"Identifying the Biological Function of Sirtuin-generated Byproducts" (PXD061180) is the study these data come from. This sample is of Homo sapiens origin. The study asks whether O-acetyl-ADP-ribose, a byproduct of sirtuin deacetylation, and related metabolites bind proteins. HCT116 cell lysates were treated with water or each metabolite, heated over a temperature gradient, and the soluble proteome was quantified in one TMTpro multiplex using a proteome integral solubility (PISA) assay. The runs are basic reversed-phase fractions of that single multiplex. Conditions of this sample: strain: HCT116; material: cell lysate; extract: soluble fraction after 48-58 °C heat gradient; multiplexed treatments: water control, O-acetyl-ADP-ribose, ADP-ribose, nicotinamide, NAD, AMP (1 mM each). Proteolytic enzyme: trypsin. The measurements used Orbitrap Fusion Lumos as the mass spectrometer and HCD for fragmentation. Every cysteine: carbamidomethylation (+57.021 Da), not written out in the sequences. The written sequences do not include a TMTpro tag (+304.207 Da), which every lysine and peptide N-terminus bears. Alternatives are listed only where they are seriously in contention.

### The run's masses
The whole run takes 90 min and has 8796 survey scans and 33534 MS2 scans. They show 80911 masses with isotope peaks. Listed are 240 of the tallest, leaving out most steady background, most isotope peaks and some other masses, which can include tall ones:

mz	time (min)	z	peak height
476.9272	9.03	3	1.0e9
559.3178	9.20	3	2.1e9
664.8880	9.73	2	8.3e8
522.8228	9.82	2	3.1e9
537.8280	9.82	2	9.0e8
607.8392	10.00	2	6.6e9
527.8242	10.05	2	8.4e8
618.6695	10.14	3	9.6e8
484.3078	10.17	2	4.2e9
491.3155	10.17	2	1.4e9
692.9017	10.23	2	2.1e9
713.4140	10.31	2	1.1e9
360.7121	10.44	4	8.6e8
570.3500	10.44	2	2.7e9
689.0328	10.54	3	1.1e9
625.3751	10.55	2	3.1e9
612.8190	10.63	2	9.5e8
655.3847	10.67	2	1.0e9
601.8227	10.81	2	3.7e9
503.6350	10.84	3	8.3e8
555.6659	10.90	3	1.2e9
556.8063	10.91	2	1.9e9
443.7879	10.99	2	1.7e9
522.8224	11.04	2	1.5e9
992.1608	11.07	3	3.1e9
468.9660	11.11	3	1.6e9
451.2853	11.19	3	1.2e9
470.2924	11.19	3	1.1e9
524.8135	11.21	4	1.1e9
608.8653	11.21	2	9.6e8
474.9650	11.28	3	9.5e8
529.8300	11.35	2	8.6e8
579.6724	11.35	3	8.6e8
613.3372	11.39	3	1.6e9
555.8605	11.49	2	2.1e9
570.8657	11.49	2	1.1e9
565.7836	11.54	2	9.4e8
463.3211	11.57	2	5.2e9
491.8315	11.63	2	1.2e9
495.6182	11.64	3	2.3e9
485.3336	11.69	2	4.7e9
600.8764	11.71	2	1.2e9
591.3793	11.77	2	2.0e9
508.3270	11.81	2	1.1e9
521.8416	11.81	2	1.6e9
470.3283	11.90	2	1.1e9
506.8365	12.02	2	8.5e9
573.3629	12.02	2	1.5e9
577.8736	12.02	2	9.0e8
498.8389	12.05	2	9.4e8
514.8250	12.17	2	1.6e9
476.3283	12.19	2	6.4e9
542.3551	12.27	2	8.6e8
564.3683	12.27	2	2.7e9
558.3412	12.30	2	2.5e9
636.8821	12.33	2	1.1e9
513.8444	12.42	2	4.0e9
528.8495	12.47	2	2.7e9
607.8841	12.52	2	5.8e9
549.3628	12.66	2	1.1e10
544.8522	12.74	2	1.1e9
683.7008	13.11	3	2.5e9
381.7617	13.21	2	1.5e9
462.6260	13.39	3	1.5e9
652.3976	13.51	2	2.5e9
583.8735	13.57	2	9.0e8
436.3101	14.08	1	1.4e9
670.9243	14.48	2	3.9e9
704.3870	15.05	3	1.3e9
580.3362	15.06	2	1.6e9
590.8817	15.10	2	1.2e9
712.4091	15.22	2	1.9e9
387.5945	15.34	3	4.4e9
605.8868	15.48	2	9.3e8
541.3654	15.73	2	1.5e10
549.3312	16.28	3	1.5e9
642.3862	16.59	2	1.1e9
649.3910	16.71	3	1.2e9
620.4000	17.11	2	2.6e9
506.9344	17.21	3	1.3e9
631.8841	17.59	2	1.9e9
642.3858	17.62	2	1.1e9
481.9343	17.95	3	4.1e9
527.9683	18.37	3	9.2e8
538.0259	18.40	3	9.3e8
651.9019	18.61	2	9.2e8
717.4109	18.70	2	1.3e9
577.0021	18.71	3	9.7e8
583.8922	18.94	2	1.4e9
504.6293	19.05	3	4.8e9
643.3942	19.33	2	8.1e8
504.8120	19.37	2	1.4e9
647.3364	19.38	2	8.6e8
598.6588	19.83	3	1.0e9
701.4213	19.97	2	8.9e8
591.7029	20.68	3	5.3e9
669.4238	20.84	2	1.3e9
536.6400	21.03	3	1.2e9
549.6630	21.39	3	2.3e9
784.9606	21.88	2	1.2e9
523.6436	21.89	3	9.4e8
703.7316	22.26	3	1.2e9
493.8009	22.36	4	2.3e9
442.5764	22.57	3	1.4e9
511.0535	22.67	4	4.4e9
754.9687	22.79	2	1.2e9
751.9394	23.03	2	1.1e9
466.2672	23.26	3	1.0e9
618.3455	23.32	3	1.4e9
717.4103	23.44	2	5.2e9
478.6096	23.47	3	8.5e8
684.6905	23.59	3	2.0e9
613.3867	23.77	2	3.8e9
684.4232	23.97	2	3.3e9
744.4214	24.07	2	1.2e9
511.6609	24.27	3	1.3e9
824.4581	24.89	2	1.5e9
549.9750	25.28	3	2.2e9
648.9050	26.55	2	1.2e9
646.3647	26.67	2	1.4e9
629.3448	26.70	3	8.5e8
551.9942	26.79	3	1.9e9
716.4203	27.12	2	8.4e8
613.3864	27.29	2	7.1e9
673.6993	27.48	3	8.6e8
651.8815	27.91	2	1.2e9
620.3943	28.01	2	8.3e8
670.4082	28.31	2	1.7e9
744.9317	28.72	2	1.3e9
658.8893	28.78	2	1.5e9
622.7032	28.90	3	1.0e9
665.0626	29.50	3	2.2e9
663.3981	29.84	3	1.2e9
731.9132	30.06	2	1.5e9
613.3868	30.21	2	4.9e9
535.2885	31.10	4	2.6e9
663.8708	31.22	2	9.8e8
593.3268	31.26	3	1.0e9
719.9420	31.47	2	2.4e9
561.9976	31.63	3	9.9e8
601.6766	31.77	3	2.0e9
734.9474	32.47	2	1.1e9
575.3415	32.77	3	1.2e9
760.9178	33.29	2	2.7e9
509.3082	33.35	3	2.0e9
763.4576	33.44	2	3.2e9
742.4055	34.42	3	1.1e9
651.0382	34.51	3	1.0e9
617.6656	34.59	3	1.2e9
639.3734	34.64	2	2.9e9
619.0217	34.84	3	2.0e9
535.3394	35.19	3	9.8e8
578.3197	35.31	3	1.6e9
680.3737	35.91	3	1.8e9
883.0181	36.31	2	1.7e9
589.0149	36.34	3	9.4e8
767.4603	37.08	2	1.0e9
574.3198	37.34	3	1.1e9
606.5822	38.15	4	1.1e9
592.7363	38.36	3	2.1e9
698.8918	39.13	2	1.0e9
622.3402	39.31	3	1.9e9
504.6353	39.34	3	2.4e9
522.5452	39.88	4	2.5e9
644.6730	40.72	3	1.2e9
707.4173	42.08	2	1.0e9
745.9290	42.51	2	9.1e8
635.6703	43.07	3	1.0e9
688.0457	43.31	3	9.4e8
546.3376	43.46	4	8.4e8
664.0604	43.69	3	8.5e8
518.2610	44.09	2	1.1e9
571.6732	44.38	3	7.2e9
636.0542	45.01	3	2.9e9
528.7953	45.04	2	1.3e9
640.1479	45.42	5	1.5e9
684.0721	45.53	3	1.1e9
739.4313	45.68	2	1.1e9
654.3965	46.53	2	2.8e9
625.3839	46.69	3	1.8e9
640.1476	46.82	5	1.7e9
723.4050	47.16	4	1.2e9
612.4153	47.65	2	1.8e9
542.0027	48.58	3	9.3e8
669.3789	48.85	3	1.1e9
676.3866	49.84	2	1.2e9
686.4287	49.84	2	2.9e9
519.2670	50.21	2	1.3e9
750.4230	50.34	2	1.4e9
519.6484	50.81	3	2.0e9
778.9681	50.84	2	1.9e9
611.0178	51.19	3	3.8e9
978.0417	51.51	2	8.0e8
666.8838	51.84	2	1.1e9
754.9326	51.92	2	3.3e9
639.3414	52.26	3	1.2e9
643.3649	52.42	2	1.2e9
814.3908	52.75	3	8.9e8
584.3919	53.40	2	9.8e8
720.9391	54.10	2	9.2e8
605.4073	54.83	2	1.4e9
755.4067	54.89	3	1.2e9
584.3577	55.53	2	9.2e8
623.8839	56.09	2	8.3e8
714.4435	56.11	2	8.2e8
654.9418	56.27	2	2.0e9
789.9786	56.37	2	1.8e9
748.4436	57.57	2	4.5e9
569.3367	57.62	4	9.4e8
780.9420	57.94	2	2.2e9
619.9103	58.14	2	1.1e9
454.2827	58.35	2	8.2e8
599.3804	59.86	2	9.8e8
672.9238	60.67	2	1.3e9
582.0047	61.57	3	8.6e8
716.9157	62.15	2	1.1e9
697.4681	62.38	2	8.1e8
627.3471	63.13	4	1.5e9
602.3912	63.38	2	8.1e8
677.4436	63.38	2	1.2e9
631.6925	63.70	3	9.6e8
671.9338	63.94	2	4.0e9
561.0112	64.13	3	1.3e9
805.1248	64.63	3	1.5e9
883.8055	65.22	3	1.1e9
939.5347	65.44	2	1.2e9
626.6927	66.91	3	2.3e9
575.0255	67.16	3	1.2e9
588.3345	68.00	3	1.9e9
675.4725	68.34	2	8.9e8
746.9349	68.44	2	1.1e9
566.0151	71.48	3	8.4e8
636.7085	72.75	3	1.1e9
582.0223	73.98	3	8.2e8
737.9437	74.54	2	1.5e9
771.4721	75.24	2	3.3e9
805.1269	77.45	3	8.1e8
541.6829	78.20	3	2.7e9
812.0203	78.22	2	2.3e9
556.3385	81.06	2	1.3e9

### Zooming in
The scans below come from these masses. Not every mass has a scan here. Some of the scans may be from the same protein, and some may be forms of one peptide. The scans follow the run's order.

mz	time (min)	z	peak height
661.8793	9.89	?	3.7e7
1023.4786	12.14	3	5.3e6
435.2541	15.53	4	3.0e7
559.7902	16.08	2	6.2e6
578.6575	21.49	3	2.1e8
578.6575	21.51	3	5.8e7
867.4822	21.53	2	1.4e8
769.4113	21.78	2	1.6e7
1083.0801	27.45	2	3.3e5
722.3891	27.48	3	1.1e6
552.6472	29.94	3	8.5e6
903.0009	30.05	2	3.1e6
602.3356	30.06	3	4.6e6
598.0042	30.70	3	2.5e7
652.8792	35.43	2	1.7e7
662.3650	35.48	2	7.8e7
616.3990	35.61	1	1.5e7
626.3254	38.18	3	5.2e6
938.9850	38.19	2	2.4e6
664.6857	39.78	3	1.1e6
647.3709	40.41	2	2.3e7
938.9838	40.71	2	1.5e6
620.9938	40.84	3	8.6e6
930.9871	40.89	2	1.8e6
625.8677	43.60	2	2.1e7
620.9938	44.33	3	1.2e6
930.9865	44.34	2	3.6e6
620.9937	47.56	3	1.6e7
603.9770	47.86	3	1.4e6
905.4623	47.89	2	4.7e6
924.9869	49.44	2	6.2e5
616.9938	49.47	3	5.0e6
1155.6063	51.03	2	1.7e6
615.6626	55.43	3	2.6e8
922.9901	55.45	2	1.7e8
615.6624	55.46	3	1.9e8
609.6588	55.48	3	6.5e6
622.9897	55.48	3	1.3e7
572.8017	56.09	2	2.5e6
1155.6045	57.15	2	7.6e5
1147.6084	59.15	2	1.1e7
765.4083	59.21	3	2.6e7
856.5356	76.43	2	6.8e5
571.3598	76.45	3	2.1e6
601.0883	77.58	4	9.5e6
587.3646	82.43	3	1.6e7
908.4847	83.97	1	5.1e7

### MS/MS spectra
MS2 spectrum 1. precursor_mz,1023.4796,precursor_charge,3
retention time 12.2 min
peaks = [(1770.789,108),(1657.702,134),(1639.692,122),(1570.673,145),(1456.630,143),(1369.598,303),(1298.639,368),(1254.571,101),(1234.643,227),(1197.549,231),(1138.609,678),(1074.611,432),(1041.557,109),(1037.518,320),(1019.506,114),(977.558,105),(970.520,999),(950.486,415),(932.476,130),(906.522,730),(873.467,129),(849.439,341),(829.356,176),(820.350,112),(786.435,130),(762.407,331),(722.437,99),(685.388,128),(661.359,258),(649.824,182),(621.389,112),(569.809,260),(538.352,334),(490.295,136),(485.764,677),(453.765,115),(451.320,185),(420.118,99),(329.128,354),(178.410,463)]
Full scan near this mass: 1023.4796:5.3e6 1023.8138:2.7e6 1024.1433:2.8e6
Potential peptides:
  GGAGNTSTSCGDSNSICPAPSTM[+15.9949]SK (confidence 99%)
Labelled peaks: y1 at 451.320, y2 at 538.352, y3 at 685.388, y4 at 786.435, y5 at 873.467, y6 at 970.520, y6^2 at 485.764, y7 at 1041.557, y8 at 1138.609, y8^2 at 569.809, y9 at 1298.639, y9^2 at 649.824, b3 at 490.295, b5 at 661.359, b6 at 762.407, b7 at 849.439, b8 at 950.486, b9 at 1037.518, b10 at 1197.549, b11 at 1254.571, b12 at 1369.598, b13 at 1456.630, b14 at 1570.673, b15 at 1657.702, b16 at 1770.789, y3-CH4SO at 621.389, y4-CH4SO at 722.437, y6-CH4SO at 906.522, y6-CH4SO^2 at 453.765, y7-CH4SO at 977.558, y8-CH4SO at 1074.611, y9-CH4SO at 1234.643, b8-H2O at 932.476, b9-H2O at 1019.506, b15-H2O at 1639.692, internal-CPA at 329.128, internal-SCGD at 420.118

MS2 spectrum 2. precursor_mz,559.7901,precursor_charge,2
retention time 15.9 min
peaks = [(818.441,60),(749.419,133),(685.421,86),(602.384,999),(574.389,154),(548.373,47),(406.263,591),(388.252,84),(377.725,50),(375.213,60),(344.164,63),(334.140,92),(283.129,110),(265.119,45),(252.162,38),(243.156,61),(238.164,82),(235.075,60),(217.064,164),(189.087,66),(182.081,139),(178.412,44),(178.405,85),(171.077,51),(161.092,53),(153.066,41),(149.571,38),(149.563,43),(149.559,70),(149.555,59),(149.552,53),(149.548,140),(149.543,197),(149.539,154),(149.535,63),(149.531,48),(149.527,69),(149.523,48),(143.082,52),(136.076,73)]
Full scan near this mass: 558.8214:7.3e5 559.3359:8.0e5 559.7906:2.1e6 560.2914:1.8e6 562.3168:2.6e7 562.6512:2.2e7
Potential peptides:
  TPVM[+15.9949]STY (confidence 99%)
Labelled peaks: y1 at 182.081, y2 at 283.129, b1 at 406.263, b3 at 602.384, b4 at 749.419, y2-H2O at 265.119, b4-CH4SO at 685.421, b5-H2O at 818.441, a3 at 574.389, internal-ST-CO at 161.092, internal-ST-H2O at 171.077, internal-ST at 189.087, internal-M[+15.9949]S-H2O at 217.064, internal-M[+15.9949]S at 235.075, internal-PVM[+15.9949] at 344.164, Y immonium at 136.076

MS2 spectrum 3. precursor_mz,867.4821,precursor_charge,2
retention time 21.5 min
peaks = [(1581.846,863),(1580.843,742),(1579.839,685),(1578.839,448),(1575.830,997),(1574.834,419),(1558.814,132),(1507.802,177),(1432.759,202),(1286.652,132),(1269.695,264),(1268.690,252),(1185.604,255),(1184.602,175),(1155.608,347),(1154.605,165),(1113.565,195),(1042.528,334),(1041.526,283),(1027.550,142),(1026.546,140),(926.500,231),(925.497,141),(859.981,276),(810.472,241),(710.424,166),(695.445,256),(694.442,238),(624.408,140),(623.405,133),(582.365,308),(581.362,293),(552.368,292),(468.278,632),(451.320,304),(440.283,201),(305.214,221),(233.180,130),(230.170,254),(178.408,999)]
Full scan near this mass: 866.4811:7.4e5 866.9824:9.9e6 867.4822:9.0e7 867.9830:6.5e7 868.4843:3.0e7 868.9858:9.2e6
Potential peptides:
  YIGATDDAATK (confidence 99%)
Labelled peaks: y1 at 451.320, y2 at 552.368, y3 at 623.405, y4 at 694.442, b1 at 468.278, b2 at 581.362, b5 at 810.472, b6 at 925.497, a1 at 440.283, cleaved tag at 305.214

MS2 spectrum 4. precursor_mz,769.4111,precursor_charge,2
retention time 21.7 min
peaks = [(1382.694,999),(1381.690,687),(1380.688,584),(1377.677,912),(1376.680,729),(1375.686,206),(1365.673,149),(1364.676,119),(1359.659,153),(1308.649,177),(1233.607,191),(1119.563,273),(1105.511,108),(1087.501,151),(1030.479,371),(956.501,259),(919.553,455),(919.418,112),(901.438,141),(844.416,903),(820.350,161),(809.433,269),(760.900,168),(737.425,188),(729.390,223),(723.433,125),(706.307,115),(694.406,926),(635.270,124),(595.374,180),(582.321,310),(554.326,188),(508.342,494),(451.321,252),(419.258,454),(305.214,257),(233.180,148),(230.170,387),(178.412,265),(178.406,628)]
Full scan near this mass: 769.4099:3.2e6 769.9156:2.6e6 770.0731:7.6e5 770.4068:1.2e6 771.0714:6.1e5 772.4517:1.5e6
Potential peptides:
  NYFDGEGK (confidence 99%)
Labelled peaks: y1 at 451.321, y2 at 508.342, y4 at 694.406, y5 at 809.433, y6 at 956.501, y7 at 1119.563, b1 at 419.258, b2 at 582.321, b3 at 729.390, b4 at 844.416, b5 at 901.438, b6 at 1030.479, b7 at 1087.501, a2 at 554.326, p-NH3^2 at 760.900, cleaved tag at 305.214

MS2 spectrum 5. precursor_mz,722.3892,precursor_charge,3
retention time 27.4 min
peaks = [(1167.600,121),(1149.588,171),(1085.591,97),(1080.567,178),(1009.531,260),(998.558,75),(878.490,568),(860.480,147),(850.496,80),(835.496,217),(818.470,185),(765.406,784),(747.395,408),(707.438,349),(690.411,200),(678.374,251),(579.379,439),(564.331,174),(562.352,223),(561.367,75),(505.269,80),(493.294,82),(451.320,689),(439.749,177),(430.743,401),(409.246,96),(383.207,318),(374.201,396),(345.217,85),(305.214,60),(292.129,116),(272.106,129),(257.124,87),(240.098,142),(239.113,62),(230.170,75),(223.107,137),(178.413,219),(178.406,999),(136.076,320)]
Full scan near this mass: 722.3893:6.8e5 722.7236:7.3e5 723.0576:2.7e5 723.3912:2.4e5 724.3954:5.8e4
Potential peptides:
  STANSIMASYQQQK (confidence 99%)
Labelled peaks: y1 at 451.320, y2 at 579.379, y3 at 707.438, y4 at 835.496, y5 at 998.558, y6 at 1085.591, b2 at 493.294, b3 at 564.331, b4 at 678.374, b5 at 765.406, b6 at 878.490, b7 at 1009.531, b8 at 1080.567, b9 at 1167.600, y2-H2O at 561.367, y2-NH3 at 562.352, y3-NH3 at 690.411, y4-NH3 at 818.470, b5-H2O at 747.395, b6-H2O at 860.480, b9-H2O at 1149.588, a6 at 850.496, internal-QQ at 257.124, internal-YQ at 292.129, Y immonium at 136.076, cleaved tag at 305.214

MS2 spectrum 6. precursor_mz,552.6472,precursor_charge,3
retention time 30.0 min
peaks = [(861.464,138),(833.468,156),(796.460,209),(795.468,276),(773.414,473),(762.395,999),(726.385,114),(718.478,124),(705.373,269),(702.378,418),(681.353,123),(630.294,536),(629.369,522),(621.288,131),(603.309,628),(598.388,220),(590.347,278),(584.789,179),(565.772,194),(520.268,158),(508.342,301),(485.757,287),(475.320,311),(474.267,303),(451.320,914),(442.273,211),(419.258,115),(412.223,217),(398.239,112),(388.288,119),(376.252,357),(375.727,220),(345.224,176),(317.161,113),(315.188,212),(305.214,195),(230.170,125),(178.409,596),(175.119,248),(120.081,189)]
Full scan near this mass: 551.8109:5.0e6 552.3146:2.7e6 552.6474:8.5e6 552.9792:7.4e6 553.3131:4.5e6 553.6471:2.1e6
Potential peptides:
  NFDQEPLGK (confidence 98%)
Labelled peaks: y1 at 451.320, y2 at 508.342, y4 at 718.478, b1 at 419.258, b3 at 681.353, F immonium at 120.081, cleaved tag at 305.214

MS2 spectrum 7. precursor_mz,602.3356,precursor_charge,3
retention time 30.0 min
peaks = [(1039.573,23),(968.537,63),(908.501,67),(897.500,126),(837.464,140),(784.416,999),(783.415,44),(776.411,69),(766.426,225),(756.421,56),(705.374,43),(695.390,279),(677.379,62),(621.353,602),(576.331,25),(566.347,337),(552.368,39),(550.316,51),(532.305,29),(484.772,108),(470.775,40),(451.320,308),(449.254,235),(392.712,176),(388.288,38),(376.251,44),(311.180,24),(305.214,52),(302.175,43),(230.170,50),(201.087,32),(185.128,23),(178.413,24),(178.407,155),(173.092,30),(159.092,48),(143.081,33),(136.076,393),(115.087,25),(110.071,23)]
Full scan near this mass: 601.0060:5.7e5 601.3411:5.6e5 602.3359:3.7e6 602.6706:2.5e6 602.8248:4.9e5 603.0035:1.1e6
Potential peptides:
  ASSAYLAAAEDK (confidence 99%)
Labelled peaks: y1 at 451.320, y2 at 566.347, y3 at 695.390, y4 at 766.426, y5 at 837.464, y6 at 908.501, b1 at 376.251, b3 at 550.316, b4 at 621.353, b5 at 784.416, b6 at 897.500, b7 at 968.537, b8 at 1039.573, y3-H2O at 677.379, b3-H2O at 532.305, a5 at 756.421, internal-AA-CO at 115.087, internal-AA at 143.081, internal-AE-CO at 173.092, internal-LA at 185.128, internal-AE at 201.087, Y immonium at 136.076, cleaved tag at 305.214

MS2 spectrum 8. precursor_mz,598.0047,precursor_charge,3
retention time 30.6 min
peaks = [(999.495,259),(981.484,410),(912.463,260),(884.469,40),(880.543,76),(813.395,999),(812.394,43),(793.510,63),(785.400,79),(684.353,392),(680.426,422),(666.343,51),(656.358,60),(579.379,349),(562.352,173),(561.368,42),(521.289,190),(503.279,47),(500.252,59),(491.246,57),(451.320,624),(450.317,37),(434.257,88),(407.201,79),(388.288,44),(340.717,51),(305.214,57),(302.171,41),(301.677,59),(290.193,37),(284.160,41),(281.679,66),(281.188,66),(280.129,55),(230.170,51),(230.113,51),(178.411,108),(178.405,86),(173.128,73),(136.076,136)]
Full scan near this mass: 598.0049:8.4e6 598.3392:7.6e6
Potential peptides:
  ESYEVSLTQK (confidence 99%)
Labelled peaks: y1 at 451.320, y2 at 579.379, y2^2 at 290.193, y3 at 680.426, y3^2 at 340.717, y4 at 793.510, y5 at 880.543, b1 at 434.257, b2 at 521.289, b3 at 684.353, b4 at 813.395, b5 at 912.463, b6 at 999.495, y2-H2O at 561.368, y2-NH3 at 562.352, y2-NH3^2 at 281.679, b2-H2O at 503.279, b3-H2O at 666.343, b6-H2O at 981.484, a3 at 656.358, a4 at 785.400, a5 at 884.469, internal-TQ at 230.113, internal-SLT-H2O at 284.160, internal-SLT at 302.171, Y immonium at 136.076, cleaved tag at 305.214

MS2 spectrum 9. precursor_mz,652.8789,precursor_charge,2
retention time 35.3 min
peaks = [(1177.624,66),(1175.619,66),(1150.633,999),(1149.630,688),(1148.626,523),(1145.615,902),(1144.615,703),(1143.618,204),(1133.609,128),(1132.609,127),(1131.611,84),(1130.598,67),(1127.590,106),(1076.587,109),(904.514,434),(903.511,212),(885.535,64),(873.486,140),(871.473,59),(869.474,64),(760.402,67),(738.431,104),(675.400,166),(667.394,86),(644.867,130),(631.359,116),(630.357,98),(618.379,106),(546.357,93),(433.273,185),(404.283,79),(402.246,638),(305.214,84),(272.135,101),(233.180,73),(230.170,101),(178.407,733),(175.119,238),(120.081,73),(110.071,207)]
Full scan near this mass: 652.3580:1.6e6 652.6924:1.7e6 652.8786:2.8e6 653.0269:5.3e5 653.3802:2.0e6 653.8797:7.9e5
Potential peptides:
  QIELDLNR (confidence 98%)
Labelled peaks: y1 at 175.119, y3 at 402.246, y5 at 630.357, b1 at 433.273, b2 at 546.357, b3 at 675.400, b5 at 903.511, y2-NH3 at 272.135, cleaved tag at 305.214
Another precursor seems to contribute: VVDLM[+15.9949]AHMASKE, charge 3, m/z 652.36; its peaks: b3 at 618.379, y3 at 667.394, y4 at 738.431, y5 at 869.474

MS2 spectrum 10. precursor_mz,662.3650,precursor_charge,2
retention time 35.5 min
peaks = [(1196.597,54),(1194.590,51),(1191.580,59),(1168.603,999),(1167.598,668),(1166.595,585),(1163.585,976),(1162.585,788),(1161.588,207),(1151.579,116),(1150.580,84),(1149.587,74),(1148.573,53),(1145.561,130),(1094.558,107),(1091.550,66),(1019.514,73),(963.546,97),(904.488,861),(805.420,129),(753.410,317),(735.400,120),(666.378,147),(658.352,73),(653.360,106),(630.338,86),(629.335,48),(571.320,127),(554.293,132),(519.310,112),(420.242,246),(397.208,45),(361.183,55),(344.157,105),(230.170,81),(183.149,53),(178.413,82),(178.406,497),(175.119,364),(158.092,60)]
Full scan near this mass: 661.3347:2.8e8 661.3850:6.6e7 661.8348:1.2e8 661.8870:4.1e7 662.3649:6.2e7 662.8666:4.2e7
Potential peptides:
  DVFSPIGER (confidence 99%)
Labelled peaks: y1 at 175.119, y3 at 361.183, y5 at 571.320, y6 at 658.352, y7 at 805.420, y8 at 904.488, b1 at 420.242, b2 at 519.310, b3 at 666.378, b4 at 753.410, b6 at 963.546, y1-NH3 at 158.092, y3-NH3 at 344.157, y5-NH3 at 554.293, b4-H2O at 735.400, p-H2O^2 at 653.360, internal-PIGE at 397.208

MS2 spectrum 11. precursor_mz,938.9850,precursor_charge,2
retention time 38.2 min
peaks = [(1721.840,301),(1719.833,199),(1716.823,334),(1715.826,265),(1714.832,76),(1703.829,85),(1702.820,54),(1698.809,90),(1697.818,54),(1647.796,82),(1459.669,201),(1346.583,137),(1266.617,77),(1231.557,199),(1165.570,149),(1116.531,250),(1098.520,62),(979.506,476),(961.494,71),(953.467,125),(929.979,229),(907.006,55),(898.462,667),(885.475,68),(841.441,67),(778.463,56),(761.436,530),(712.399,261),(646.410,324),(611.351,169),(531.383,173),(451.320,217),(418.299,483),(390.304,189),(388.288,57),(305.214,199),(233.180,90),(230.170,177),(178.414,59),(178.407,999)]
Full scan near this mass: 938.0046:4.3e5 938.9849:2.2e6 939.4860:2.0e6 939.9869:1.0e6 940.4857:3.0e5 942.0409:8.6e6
Potential peptides:
  ILDDW[+31.9898]GETCK (confidence 90%)
Labelled peaks: y1 at 451.320, y2 at 611.351, y3 at 712.399, y4 at 841.441, y5 at 898.462, y6 at 1116.531, y7 at 1231.557, y8 at 1346.583, y9 at 1459.669, b1 at 418.299, b2 at 531.383, b3 at 646.410, b4 at 761.436, b5 at 979.506, b7 at 1165.570, b8 at 1266.617, y6-H2O at 1098.520, b5-H2O at 961.494, a1 at 390.304, p-H2O^2 at 929.979, cleaved tag at 305.214

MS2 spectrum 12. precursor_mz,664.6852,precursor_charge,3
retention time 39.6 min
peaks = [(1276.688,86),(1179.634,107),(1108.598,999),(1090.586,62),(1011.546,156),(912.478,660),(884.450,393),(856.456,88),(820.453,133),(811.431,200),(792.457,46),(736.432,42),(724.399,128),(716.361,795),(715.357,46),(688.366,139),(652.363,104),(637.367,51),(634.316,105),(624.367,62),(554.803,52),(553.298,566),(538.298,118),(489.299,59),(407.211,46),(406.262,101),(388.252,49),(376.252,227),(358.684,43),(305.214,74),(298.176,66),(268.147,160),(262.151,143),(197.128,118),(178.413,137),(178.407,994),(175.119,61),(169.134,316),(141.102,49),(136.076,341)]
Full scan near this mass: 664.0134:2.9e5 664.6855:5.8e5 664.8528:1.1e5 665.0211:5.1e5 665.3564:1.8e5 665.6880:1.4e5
Potential peptides:
  TM[+15.9949]YPAPVTSSVYLSR (confidence 99%)
Labelled peaks: y1 at 175.119, y2 at 262.151, y4 at 538.298, y5 at 637.367, y6 at 724.399, y7 at 811.431, y8 at 912.478, y9 at 1011.546, y10 at 1108.598, y10^2 at 554.803, y11 at 1179.634, y12 at 1276.688, b1 at 406.262, b2 at 553.298, b3 at 716.361, b5 at 884.450, y10-H2O at 1090.586, b2-CH4SO at 489.299, b3-CH4SO at 652.363, b5-CH4SO at 820.453, a3 at 688.366, a5 at 856.456, internal-PV-CO at 169.134, internal-PV at 197.128, internal-PVT at 298.176, Y immonium at 136.076, cleaved tag at 305.214

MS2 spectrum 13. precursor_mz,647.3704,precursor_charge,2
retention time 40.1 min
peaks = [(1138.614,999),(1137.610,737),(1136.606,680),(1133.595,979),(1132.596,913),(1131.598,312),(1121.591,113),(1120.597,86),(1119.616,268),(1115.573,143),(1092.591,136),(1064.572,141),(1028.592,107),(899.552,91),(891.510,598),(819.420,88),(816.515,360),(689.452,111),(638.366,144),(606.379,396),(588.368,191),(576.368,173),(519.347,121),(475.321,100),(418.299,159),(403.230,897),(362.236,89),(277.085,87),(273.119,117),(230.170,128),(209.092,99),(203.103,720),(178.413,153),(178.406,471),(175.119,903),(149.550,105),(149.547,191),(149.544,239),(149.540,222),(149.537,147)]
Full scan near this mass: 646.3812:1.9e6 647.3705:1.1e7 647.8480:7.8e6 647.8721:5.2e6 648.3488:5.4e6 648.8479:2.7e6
Potential peptides:
  GLTLSDLDR (confidence 99%)
Labelled peaks: y1 at 175.119, y3 at 403.230, y7 at 819.420, b1 at 362.236, b2 at 475.321, b3 at 576.368, b4 at 689.452, b6 at 891.510, b8 at 1119.616, y2-NH3 at 273.119, p-H2O^2 at 638.366

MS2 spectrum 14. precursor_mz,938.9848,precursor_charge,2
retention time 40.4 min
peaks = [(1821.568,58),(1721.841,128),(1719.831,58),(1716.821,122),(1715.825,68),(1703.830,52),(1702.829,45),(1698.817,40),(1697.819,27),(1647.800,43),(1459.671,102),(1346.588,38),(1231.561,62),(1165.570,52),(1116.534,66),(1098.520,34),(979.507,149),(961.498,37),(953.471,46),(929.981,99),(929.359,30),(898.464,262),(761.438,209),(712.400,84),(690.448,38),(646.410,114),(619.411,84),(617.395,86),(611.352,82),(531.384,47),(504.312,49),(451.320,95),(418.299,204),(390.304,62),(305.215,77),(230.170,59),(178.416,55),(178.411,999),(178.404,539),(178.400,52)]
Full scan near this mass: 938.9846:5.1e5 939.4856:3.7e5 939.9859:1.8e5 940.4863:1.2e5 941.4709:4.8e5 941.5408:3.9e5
Same precursor as scan 11, but 2 min later. Shared peaks include scan 11's y1, y2, y3, y5, y6, y7, y8 and y9.
Potential peptides:
  ILDDW[+31.9898]GETCK (confidence 90%)
Labelled peaks: y1 at 451.320, y2 at 611.352, y3 at 712.400, y5 at 898.464, y6 at 1116.534, y7 at 1231.561, y8 at 1346.588, y9 at 1459.671, b1 at 418.299, b2 at 531.384, b3 at 646.410, b4 at 761.438, b5 at 979.507, b7 at 1165.570, y6-H2O at 1098.520, b5-H2O at 961.498, a1 at 390.304, p-H2O^2 at 929.981, cleaved tag at 305.215

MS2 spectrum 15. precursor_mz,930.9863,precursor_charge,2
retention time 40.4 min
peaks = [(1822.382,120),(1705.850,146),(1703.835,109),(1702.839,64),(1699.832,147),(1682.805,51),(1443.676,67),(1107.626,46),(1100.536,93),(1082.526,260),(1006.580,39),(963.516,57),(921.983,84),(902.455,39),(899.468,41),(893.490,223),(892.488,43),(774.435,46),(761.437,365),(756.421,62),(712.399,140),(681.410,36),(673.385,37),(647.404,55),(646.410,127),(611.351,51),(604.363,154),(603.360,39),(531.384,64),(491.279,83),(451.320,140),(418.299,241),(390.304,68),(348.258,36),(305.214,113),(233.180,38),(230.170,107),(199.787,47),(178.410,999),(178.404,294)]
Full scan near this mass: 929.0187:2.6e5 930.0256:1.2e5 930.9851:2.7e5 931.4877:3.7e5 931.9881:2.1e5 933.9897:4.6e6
Relative to scan 14, the neutral mass is about 16.00 Da lighter. Shared peaks include that scan's b1, b2, b3, b4, y1, y2 and y3. Shifted by that mass: that scan's b5 to 963.516, y6 to 1100.536, y9 to 1443.676.
Potential peptides:
  ILDDW[+15.9949]GETCK (confidence 90%)
Labelled peaks: y1 at 451.320, y2 at 611.351, y3 at 712.399, y6 at 1100.536, y9 at 1443.676, b1 at 418.299, b2 at 531.384, b3 at 646.410, b4 at 761.437, b5 at 963.516, y6-H2O at 1082.526, a1 at 390.304, p-H2O^2 at 921.983, cleaved tag at 305.214

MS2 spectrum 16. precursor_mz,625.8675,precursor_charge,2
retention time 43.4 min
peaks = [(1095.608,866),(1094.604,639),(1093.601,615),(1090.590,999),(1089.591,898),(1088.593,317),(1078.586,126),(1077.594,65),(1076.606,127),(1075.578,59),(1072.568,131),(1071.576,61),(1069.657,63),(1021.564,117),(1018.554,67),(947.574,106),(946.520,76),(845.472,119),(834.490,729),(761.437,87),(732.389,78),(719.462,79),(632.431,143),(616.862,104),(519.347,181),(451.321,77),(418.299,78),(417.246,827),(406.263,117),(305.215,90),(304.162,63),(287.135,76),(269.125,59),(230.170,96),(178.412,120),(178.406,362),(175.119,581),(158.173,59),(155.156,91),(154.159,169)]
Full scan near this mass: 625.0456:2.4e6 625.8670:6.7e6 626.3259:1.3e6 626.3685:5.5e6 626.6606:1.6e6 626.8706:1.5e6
Potential peptides:
  TLLSDIER (confidence 99%)
Labelled peaks: y1 at 175.119, y2 at 304.162, y3 at 417.246, y6 at 732.389, y7 at 845.472, b1 at 406.263, b2 at 519.347, b3 at 632.431, b4 at 719.462, b5 at 834.490, b6 at 947.574, b7 at 1076.606, y2-NH3 at 287.135, p-H2O^2 at 616.862, cleaved tag at 305.215

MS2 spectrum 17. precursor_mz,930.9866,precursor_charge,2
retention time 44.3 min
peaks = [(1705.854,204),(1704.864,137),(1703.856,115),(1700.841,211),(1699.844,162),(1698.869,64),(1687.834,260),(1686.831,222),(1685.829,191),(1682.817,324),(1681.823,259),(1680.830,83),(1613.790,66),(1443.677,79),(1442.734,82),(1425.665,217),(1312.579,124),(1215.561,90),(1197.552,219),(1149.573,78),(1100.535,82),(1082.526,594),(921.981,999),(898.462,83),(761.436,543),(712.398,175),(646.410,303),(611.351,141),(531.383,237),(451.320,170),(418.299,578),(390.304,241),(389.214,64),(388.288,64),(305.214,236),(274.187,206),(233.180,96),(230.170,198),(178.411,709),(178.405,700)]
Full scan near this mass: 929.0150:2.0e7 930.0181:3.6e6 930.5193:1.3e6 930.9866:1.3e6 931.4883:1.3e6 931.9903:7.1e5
Same precursor as scan 15, but 4 min later. Shared peaks include that scan's b2, b3, b4, y1, y2, y3, y6 and y9.
Potential peptides:
  ILDDW[+15.9949]GETCK (confidence 90%)
Labelled peaks: y1 at 451.320, y2 at 611.351, y3 at 712.398, y5 at 898.462, y6 at 1100.535, y7 at 1215.561, y9 at 1443.677, b1 at 418.299, b2 at 531.383, b3 at 646.410, b4 at 761.436, b7 at 1149.573, y6-H2O at 1082.526, y7-H2O at 1197.552, y8-H2O at 1312.579, y9-H2O at 1425.665, a1 at 390.304, p-H2O^2 at 921.981, cleaved tag at 305.214

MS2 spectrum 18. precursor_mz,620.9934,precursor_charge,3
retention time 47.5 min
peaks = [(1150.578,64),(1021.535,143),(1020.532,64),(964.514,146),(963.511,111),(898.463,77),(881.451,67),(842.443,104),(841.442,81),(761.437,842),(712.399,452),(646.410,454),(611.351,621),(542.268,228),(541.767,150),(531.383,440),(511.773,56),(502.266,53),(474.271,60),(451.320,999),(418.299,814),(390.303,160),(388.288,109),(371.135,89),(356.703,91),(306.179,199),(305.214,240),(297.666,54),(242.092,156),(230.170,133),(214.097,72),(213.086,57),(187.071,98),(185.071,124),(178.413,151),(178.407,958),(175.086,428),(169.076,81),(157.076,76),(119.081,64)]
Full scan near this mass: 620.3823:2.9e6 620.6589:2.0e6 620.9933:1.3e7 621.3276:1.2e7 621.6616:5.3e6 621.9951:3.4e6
Same neutral mass as scan 17, at another charge, but 3 min later. Recurring here: that scan's b1, b2, b3, b4, y1, y2, y3 and y5.
Potential peptides:
  ILDDW[+15.9949]GETCK (confidence 90%)
Labelled peaks: y1 at 451.320, y2 at 611.351, y2^2 at 306.179, y3 at 712.399, y3^2 at 356.703, y4 at 841.442, y5 at 898.463, b1 at 418.299, b2 at 531.383, b3 at 646.410, b4 at 761.437, b5 at 963.511, b6 at 1020.532, y2-NH3^2 at 297.666, y6-H2O^2 at 541.767, a1 at 390.303, internal-GE at 187.071, cleaved tag at 305.214

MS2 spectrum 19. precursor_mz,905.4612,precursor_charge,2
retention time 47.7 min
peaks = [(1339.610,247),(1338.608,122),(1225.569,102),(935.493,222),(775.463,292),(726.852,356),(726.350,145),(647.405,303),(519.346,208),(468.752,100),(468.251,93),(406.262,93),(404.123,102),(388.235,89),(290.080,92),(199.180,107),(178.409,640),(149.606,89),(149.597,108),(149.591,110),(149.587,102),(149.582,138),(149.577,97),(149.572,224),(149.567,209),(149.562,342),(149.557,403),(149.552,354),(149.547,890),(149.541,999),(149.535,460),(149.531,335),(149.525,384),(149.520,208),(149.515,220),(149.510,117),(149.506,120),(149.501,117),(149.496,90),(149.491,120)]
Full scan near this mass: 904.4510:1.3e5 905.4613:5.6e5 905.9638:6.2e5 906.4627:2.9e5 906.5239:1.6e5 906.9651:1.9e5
Potential peptides:
  TIQQCCENILLN (confidence 85%)
  something unlisted (confidence 15%)
Labelled peaks: b1 at 406.262, b2 at 519.346, b3 at 647.405, b4 at 775.463, b5 at 935.493, b8 at 1338.608

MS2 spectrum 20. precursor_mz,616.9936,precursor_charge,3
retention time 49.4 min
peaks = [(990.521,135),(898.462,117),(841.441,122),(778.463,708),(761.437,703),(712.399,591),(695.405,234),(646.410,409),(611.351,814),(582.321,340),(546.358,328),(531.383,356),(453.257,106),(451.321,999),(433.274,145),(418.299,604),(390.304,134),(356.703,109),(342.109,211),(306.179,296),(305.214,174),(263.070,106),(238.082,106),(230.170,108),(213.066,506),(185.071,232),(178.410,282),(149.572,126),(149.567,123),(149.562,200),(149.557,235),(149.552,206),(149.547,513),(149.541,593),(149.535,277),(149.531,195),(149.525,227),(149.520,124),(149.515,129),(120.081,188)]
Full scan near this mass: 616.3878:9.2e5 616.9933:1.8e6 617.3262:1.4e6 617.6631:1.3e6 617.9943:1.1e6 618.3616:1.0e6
Compared with scan 15, the neutral mass is about 12.00 Da lighter. Shared peaks include that scan's b1, b2, b3, b4, y1, y2 and y3.
Potential peptides:
  ILDDW[+3.9949]GETCK (confidence 90%)
Labelled peaks: y1 at 451.321, y2 at 611.351, y2^2 at 306.179, y3 at 712.399, y3^2 at 356.703, y4 at 841.441, y5 at 898.462, b1 at 418.299, b2 at 531.383, b3 at 646.410, b4 at 761.437, b6-H2O at 990.521, a1 at 390.304, cleaved tag at 305.214

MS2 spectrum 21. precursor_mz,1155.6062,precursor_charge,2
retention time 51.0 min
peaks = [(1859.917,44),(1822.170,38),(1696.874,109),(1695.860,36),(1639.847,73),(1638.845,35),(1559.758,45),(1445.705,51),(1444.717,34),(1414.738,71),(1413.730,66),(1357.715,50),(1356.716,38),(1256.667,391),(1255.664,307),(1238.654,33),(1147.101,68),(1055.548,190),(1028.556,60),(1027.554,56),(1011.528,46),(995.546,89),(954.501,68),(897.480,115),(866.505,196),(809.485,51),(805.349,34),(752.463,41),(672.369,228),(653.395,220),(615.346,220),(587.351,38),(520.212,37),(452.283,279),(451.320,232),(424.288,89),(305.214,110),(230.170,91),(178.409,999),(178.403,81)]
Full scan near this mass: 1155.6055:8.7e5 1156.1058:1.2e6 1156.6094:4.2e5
Potential peptides:
  FYGPQGTPYEGGVW[+15.9949]K (confidence 90%)
Labelled peaks: y1 at 451.320, y2 at 653.395, y3 at 752.463, y4 at 809.485, y5 at 866.505, y6 at 995.546, y8 at 1255.664, y9 at 1356.716, y10 at 1413.730, y12 at 1638.845, y13 at 1695.860, b1 at 452.283, b2 at 615.346, b3 at 672.369, b5 at 897.480, b6 at 954.501, b7 at 1055.548, b10 at 1444.717, a1 at 424.288, a2 at 587.351, a7 at 1027.554, p-NH3^2 at 1147.101, cleaved tag at 305.214, a7 13C at 1028.556, y8 13C at 1256.667, y9 13C at 1357.715, y10 13C at 1414.738

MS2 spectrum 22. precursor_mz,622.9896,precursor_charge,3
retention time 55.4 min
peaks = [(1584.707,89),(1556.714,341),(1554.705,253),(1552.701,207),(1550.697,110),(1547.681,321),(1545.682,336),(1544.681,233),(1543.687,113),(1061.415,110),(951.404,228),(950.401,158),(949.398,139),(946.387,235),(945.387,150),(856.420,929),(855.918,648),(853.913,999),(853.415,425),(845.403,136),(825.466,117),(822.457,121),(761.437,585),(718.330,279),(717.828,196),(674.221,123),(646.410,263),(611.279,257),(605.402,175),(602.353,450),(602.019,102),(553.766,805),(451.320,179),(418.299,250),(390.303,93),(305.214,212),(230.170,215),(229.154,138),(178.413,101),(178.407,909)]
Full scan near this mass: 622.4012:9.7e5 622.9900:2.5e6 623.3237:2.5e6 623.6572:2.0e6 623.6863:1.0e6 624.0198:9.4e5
Potential peptides:
  ILDDWGETCK with a sodium ion in place of a proton (+21.982 Da); the site is not settled (confidence 40%)
  something unlisted (confidence 60%)
Labelled peaks: y1 at 451.320, y6^2 at 553.766, y7^2 at 611.279, b1 at 418.299, b3 at 646.410, b4 at 761.437, a1 at 390.303, cleaved tag at 305.214

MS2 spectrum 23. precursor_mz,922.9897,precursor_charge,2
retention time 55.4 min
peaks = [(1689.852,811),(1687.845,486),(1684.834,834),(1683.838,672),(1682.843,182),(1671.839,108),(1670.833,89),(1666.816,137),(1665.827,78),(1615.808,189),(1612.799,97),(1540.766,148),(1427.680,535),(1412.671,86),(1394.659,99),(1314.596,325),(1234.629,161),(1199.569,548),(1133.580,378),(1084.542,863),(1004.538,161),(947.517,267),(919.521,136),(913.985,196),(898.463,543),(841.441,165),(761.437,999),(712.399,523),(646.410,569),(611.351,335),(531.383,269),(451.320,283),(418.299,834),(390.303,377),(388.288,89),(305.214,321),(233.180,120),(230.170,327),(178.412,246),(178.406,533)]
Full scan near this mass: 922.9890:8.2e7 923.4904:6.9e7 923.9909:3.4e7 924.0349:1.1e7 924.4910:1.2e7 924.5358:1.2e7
Against scan 20, the neutral mass is about 3.99 Da lighter. The peaks in common include scan 20's b2, b3, b4, y1, y2, y3, y4 and y5.
Potential peptides:
  ILDDWGETCK (confidence 99%)
Labelled peaks: y1 at 451.320, y2 at 611.351, y3 at 712.399, y4 at 841.441, y5 at 898.463, y6 at 1084.542, y7 at 1199.569, y8 at 1314.596, y9 at 1427.680, b1 at 418.299, b2 at 531.383, b3 at 646.410, b4 at 761.437, b5 at 947.517, b6 at 1004.538, b7 at 1133.580, b8 at 1234.629, b9 at 1394.659, a1 at 390.303, a5 at 919.521, p-H2O^2 at 913.985, cleaved tag at 305.214

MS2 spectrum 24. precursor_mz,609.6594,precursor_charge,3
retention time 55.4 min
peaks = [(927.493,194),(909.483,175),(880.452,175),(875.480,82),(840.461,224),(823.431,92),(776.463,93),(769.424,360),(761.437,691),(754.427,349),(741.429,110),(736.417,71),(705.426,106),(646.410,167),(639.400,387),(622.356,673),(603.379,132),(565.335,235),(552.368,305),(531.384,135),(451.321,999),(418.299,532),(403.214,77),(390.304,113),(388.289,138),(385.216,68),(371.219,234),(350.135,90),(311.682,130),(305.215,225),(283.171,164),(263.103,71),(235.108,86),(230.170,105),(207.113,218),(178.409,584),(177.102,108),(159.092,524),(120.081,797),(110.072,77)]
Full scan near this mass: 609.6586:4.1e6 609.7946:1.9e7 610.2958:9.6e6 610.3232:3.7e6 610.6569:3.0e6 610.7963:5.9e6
Relative to scan 23, this peptide measures about 18.01 Da lighter. Shared peaks include that scan's b1, b2, b3, b4 and y1. Shifted by that mass: that scan's y4 to 823.431, y5 to 880.452.
Potential peptides:
  ILDDWGET[-18.0106]CK (confidence 55%)
  ILDDWGE[-18.0106]TCK (confidence 35%)
Localization is not certain.
Labelled peaks (first sequence): y1 at 451.321, y4 at 823.431, y5 at 880.452, b1 at 418.299, b2 at 531.384, b3 at 646.410, b4 at 761.437, y4-H2O^2 at 403.214, a1 at 390.304, W immonium at 159.092, cleaved tag at 305.215

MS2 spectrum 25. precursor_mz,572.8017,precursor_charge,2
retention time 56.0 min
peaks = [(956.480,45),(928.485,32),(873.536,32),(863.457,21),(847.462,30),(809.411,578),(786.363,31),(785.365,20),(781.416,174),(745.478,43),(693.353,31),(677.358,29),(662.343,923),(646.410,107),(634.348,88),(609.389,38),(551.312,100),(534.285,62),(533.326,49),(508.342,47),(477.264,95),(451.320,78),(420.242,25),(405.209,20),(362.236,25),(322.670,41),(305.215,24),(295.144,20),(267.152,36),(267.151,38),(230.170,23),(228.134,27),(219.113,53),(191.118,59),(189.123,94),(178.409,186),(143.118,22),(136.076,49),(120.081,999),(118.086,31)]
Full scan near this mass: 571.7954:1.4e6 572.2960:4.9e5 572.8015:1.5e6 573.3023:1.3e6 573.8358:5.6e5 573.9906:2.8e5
Potential peptides:
  GDGQFFAV (confidence 99%)
Labelled peaks: y1 at 118.086, y2 at 189.123, b1 at 362.236, b2 at 477.264, b3 at 534.285, b4 at 662.343, b5 at 809.411, b6 at 956.480, a4 at 634.348, a5 at 781.416, a6 at 928.485, internal-FA-CO at 191.118, internal-FA at 219.113, internal-FF-CO at 267.151, internal-FF at 295.144, F immonium at 120.081, cleaved tag at 305.215

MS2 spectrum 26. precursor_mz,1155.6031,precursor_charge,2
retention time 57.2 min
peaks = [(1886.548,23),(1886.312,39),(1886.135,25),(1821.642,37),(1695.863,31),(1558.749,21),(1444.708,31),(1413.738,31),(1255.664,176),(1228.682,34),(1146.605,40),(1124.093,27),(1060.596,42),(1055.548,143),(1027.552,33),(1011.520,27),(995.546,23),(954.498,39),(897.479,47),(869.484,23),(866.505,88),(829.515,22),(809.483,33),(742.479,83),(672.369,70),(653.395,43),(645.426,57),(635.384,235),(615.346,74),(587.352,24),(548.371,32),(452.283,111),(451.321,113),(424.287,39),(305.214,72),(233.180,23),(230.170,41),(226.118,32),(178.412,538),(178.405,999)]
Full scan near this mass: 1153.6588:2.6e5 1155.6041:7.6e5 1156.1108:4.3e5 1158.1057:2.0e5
The same precursor as scan 21, but 6 min later. Shared peaks include that scan's y1, y2, y4, y5, y6, y8, y10 and y13.
Potential peptides:
  FYGPQGTPYEGGVW[+15.9949]K (confidence 90%)
Labelled peaks: y1 at 451.321, y2 at 653.395, y4 at 809.483, y5 at 866.505, y6 at 995.546, y8 at 1255.664, y10 at 1413.738, y13 at 1695.863, b1 at 452.283, b2 at 615.346, b3 at 672.369, b5 at 897.479, b6 at 954.498, b7 at 1055.548, b10 at 1444.708, b12 at 1558.749, y2-H2O at 635.384, a1 at 424.287, a2 at 587.352, a5 at 869.484, a7 at 1027.552, p-H2O^2 at 1146.605, cleaved tag at 305.214

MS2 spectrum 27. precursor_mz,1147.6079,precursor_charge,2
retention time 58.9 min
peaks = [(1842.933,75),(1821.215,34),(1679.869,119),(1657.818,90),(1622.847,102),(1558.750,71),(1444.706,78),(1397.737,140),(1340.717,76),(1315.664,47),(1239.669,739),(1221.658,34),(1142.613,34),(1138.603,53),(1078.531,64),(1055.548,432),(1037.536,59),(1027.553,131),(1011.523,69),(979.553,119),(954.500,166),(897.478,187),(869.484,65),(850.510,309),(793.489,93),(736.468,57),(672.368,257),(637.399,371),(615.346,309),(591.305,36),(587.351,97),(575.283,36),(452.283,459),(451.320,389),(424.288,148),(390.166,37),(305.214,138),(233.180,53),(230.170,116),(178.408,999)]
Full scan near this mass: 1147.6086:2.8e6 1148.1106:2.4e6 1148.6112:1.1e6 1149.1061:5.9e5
Against scan 26, the neutral mass is about 15.99 Da lighter. Recurring here: that scan's b2, b3, b5, b6, b7, b10, b12 and y1. Moved by the same mass: that scan's y2 to 637.399, y4 to 793.489, y5 to 850.510, y6 to 979.553, y8 to 1239.669.
Potential peptides:
  FYGPQGTPYEGGVWK (confidence 99%)
Labelled peaks: y1 at 451.320, y2 at 637.399, y3 at 736.468, y4 at 793.489, y5 at 850.510, y6 at 979.553, y7 at 1142.613, y8 at 1239.669, y9 at 1340.717, y10 at 1397.737, y12 at 1622.847, y13 at 1679.869, y14 at 1842.933, b1 at 452.283, b2 at 615.346, b3 at 672.368, b5 at 897.478, b6 at 954.500, b7 at 1055.548, b9 at 1315.664, b10 at 1444.706, b12 at 1558.750, b13 at 1657.818, y8-H2O at 1221.658, b7-H2O at 1037.536, a1 at 424.288, a2 at 587.351, a5 at 869.484, a7 at 1027.553, p-H2O^2 at 1138.603, internal-PYE at 390.166, cleaved tag at 305.214

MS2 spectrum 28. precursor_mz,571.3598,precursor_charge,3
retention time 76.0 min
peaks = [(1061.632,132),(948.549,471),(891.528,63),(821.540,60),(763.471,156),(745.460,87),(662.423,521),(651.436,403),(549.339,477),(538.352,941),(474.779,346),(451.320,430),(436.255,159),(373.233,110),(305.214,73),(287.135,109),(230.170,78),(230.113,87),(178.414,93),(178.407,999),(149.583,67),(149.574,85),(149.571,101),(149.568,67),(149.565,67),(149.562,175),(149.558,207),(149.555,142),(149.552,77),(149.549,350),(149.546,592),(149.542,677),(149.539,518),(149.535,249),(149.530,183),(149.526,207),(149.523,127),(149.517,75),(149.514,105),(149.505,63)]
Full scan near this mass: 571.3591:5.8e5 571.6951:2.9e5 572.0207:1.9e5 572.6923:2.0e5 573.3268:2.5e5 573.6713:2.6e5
Potential peptides:
  MLITQGLISK (confidence 99%)
Labelled peaks: y1 at 451.320, y2 at 538.352, y3 at 651.436, y5 at 821.540, b1 at 436.255, b2 at 549.339, b3 at 662.423, b4 at 763.471, b5 at 891.528, b6 at 948.549, b7 at 1061.632, b4-H2O at 745.460, internal-TQG at 287.135, cleaved tag at 305.214

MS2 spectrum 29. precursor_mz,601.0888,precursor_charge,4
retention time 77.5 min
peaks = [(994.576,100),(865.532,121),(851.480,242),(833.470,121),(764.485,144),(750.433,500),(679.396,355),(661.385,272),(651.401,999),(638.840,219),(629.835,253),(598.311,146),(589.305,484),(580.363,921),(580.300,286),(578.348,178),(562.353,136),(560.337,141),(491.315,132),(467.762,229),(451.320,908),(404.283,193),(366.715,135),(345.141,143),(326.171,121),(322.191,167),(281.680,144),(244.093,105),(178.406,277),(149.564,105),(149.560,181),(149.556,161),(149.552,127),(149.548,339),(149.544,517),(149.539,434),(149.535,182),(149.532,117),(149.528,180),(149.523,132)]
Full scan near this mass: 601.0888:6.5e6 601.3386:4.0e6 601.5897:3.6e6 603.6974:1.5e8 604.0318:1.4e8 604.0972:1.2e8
Potential peptides:
  VSSTATTQDVIETLAEK (confidence 99%)
Labelled peaks: y1 at 451.320, y2 at 580.363, y3 at 651.401, y4 at 764.485, y5 at 865.532, y6 at 994.576, y9^2 at 661.385, b1 at 404.283, b2 at 491.315, b3 at 578.348, b4 at 679.396, b5 at 750.433, b6 at 851.480, y2-H2O at 562.353, y2-H2O^2 at 281.680, b3-H2O at 560.337, b6-H2O at 833.470, internal-QD at 244.093, internal-TQD at 345.141

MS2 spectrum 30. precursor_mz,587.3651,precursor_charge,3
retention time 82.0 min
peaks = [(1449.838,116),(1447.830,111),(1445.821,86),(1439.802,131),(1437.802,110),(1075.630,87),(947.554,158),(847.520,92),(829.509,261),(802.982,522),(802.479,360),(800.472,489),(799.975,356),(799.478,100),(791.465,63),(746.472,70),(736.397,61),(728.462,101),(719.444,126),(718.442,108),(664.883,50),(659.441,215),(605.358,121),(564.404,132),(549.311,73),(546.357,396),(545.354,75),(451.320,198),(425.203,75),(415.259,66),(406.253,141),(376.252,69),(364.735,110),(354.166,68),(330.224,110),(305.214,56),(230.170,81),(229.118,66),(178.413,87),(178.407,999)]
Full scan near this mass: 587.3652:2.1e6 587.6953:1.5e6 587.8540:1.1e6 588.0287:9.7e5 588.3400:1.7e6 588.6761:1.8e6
Potential peptides:
  AGIISTVEVLK with a sodium ion in place of a proton (+21.982 Da) (unlocalised) (confidence 90%)
Labelled peaks: y1 at 451.320, y2 at 564.404, b1 at 376.252, b3 at 546.357, b4 at 659.441, b5 at 746.472, b6 at 847.520, b2-H2O at 415.259, b5-H2O at 728.462, b6-H2O at 829.509, cleaved tag at 305.214

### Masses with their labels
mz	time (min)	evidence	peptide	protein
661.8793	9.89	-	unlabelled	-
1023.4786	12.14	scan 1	GGAGNTSTSCGDSNSICPAPSTM[+15.9949]SK	RPIA
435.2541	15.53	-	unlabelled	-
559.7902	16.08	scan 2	TPVM[+15.9949]STY	NPEPPS
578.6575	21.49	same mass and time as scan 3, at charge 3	YIGATDDAATK	MANF
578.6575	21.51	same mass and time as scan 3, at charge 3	YIGATDDAATK	MANF
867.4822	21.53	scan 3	YIGATDDAATK	MANF
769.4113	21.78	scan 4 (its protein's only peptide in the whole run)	NYFDGEGK	KIF23 (rests on one peptide)
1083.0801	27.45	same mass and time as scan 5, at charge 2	STANSIMASYQQQK	ELP1
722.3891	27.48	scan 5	STANSIMASYQQQK	ELP1
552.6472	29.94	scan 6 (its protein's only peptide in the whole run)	NFDQEPLGK	UNC5B (rests on one peptide)
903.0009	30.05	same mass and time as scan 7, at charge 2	ASSAYLAAAEDK	TBC1D2
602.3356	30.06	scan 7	ASSAYLAAAEDK	TBC1D2
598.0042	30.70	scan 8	ESYEVSLTQK	OCIAD1
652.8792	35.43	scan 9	QIELDLNR	TBC1D2
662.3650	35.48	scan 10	DVFSPIGER	NPEPPS
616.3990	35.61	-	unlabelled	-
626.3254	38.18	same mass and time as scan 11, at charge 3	ILDDW[+31.9898]GETCK	MANF
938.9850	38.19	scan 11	ILDDW[+31.9898]GETCK	MANF
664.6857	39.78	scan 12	TM[+15.9949]YPAPVTSSVYLSR	ELP1
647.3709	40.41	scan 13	GLTLSDLDR	RPIA
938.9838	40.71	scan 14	ILDDW[+31.9898]GETCK	MANF
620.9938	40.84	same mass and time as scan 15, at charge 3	ILDDW[+15.9949]GETCK	MANF
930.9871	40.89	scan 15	ILDDW[+15.9949]GETCK	MANF
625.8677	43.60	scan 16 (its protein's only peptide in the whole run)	TLLSDIER	DERA (rests on one peptide)
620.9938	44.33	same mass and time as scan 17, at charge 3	ILDDW[+15.9949]GETCK	MANF
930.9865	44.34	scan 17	ILDDW[+15.9949]GETCK	MANF
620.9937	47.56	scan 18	ILDDW[+15.9949]GETCK	MANF
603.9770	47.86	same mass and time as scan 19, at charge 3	TIQQCCENILLN	NPEPPS
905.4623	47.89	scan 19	TIQQCCENILLN	NPEPPS
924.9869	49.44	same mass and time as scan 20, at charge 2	ILDDW[+3.9949]GETCK	MANF
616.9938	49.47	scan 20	ILDDW[+3.9949]GETCK	MANF
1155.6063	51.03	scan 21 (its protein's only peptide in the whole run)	FYGPQGTPYEGGVW[+15.9949]K	UBE2H (rests on one peptide)
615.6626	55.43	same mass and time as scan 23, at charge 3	ILDDWGETCK	MANF
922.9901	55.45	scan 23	ILDDWGETCK	MANF
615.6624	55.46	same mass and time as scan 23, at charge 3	ILDDWGETCK	MANF
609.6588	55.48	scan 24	ILDDWGET[-18.0106]CK (site uncertain)	MANF
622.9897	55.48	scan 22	ILDDWGETCK with a sodium ion in place of a proton (+21.982 Da) (unlocalised) (only a guess)	MANF, if the peptide is right
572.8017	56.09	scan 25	GDGQFFAV	ELP1
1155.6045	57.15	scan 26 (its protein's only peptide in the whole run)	FYGPQGTPYEGGVW[+15.9949]K	UBE2H (rests on one peptide)
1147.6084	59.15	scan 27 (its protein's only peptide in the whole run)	FYGPQGTPYEGGVWK	UBE2H (rests on one peptide)
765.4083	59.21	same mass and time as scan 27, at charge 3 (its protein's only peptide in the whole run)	FYGPQGTPYEGGVWK	UBE2H (rests on one peptide)
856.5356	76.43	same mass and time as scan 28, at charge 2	MLITQGLISK	OCIAD1
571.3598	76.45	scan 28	MLITQGLISK	OCIAD1
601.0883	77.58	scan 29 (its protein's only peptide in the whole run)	VSSTATTQDVIETLAEK	AFDN (rests on one peptide)
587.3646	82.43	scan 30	AGIISTVEVLK + a sodium ion in place of a proton (+21.982 Da) (site open)	NPEPPS
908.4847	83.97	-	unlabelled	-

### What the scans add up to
- Scans 1 and 13: 2 peptides of Ribose-5-phosphate isomerase (RPIA, P49247). These scans cover residues 53-77 and 143-151 of its 311 residues.
- Scans 2, 10, 19 and 30: 4 peptides of Puromycin-sensitive aminopeptidase (NPEPPS, P55786). These scans cover residues 238-244, 628-638, 681-689 and 883-894 of its 919 residues.
- Scans 3, 11, 14, 15, 17, 18, 20, 23 and 24: 2 peptides of Mesencephalic astrocyte-derived neurotrophic factor (MANF, P55145). These scans cover residues 77-87 and 143-152 of its 182 residues. Scan 22 may belong here too.
- Scans 5, 12 and 25: 3 peptides of Elongator complex protein 1 (ELP1, O95163). These scans cover residues 202-209, 795-809 and 1291-1304 of its 1332 residues.
- Scans 7 and 9: 2 peptides of TBC1 domain family member 2A (TBC1D2, Q9BYX2). These scans cover residues 345-356 and 669-676 of its 928 residues.
- Scans 8 and 28: 2 peptides of OCIA domain-containing protein 1 (OCIAD1, Q9NX40). These scans cover residues 55-64 and 208-217 of its 245 residues.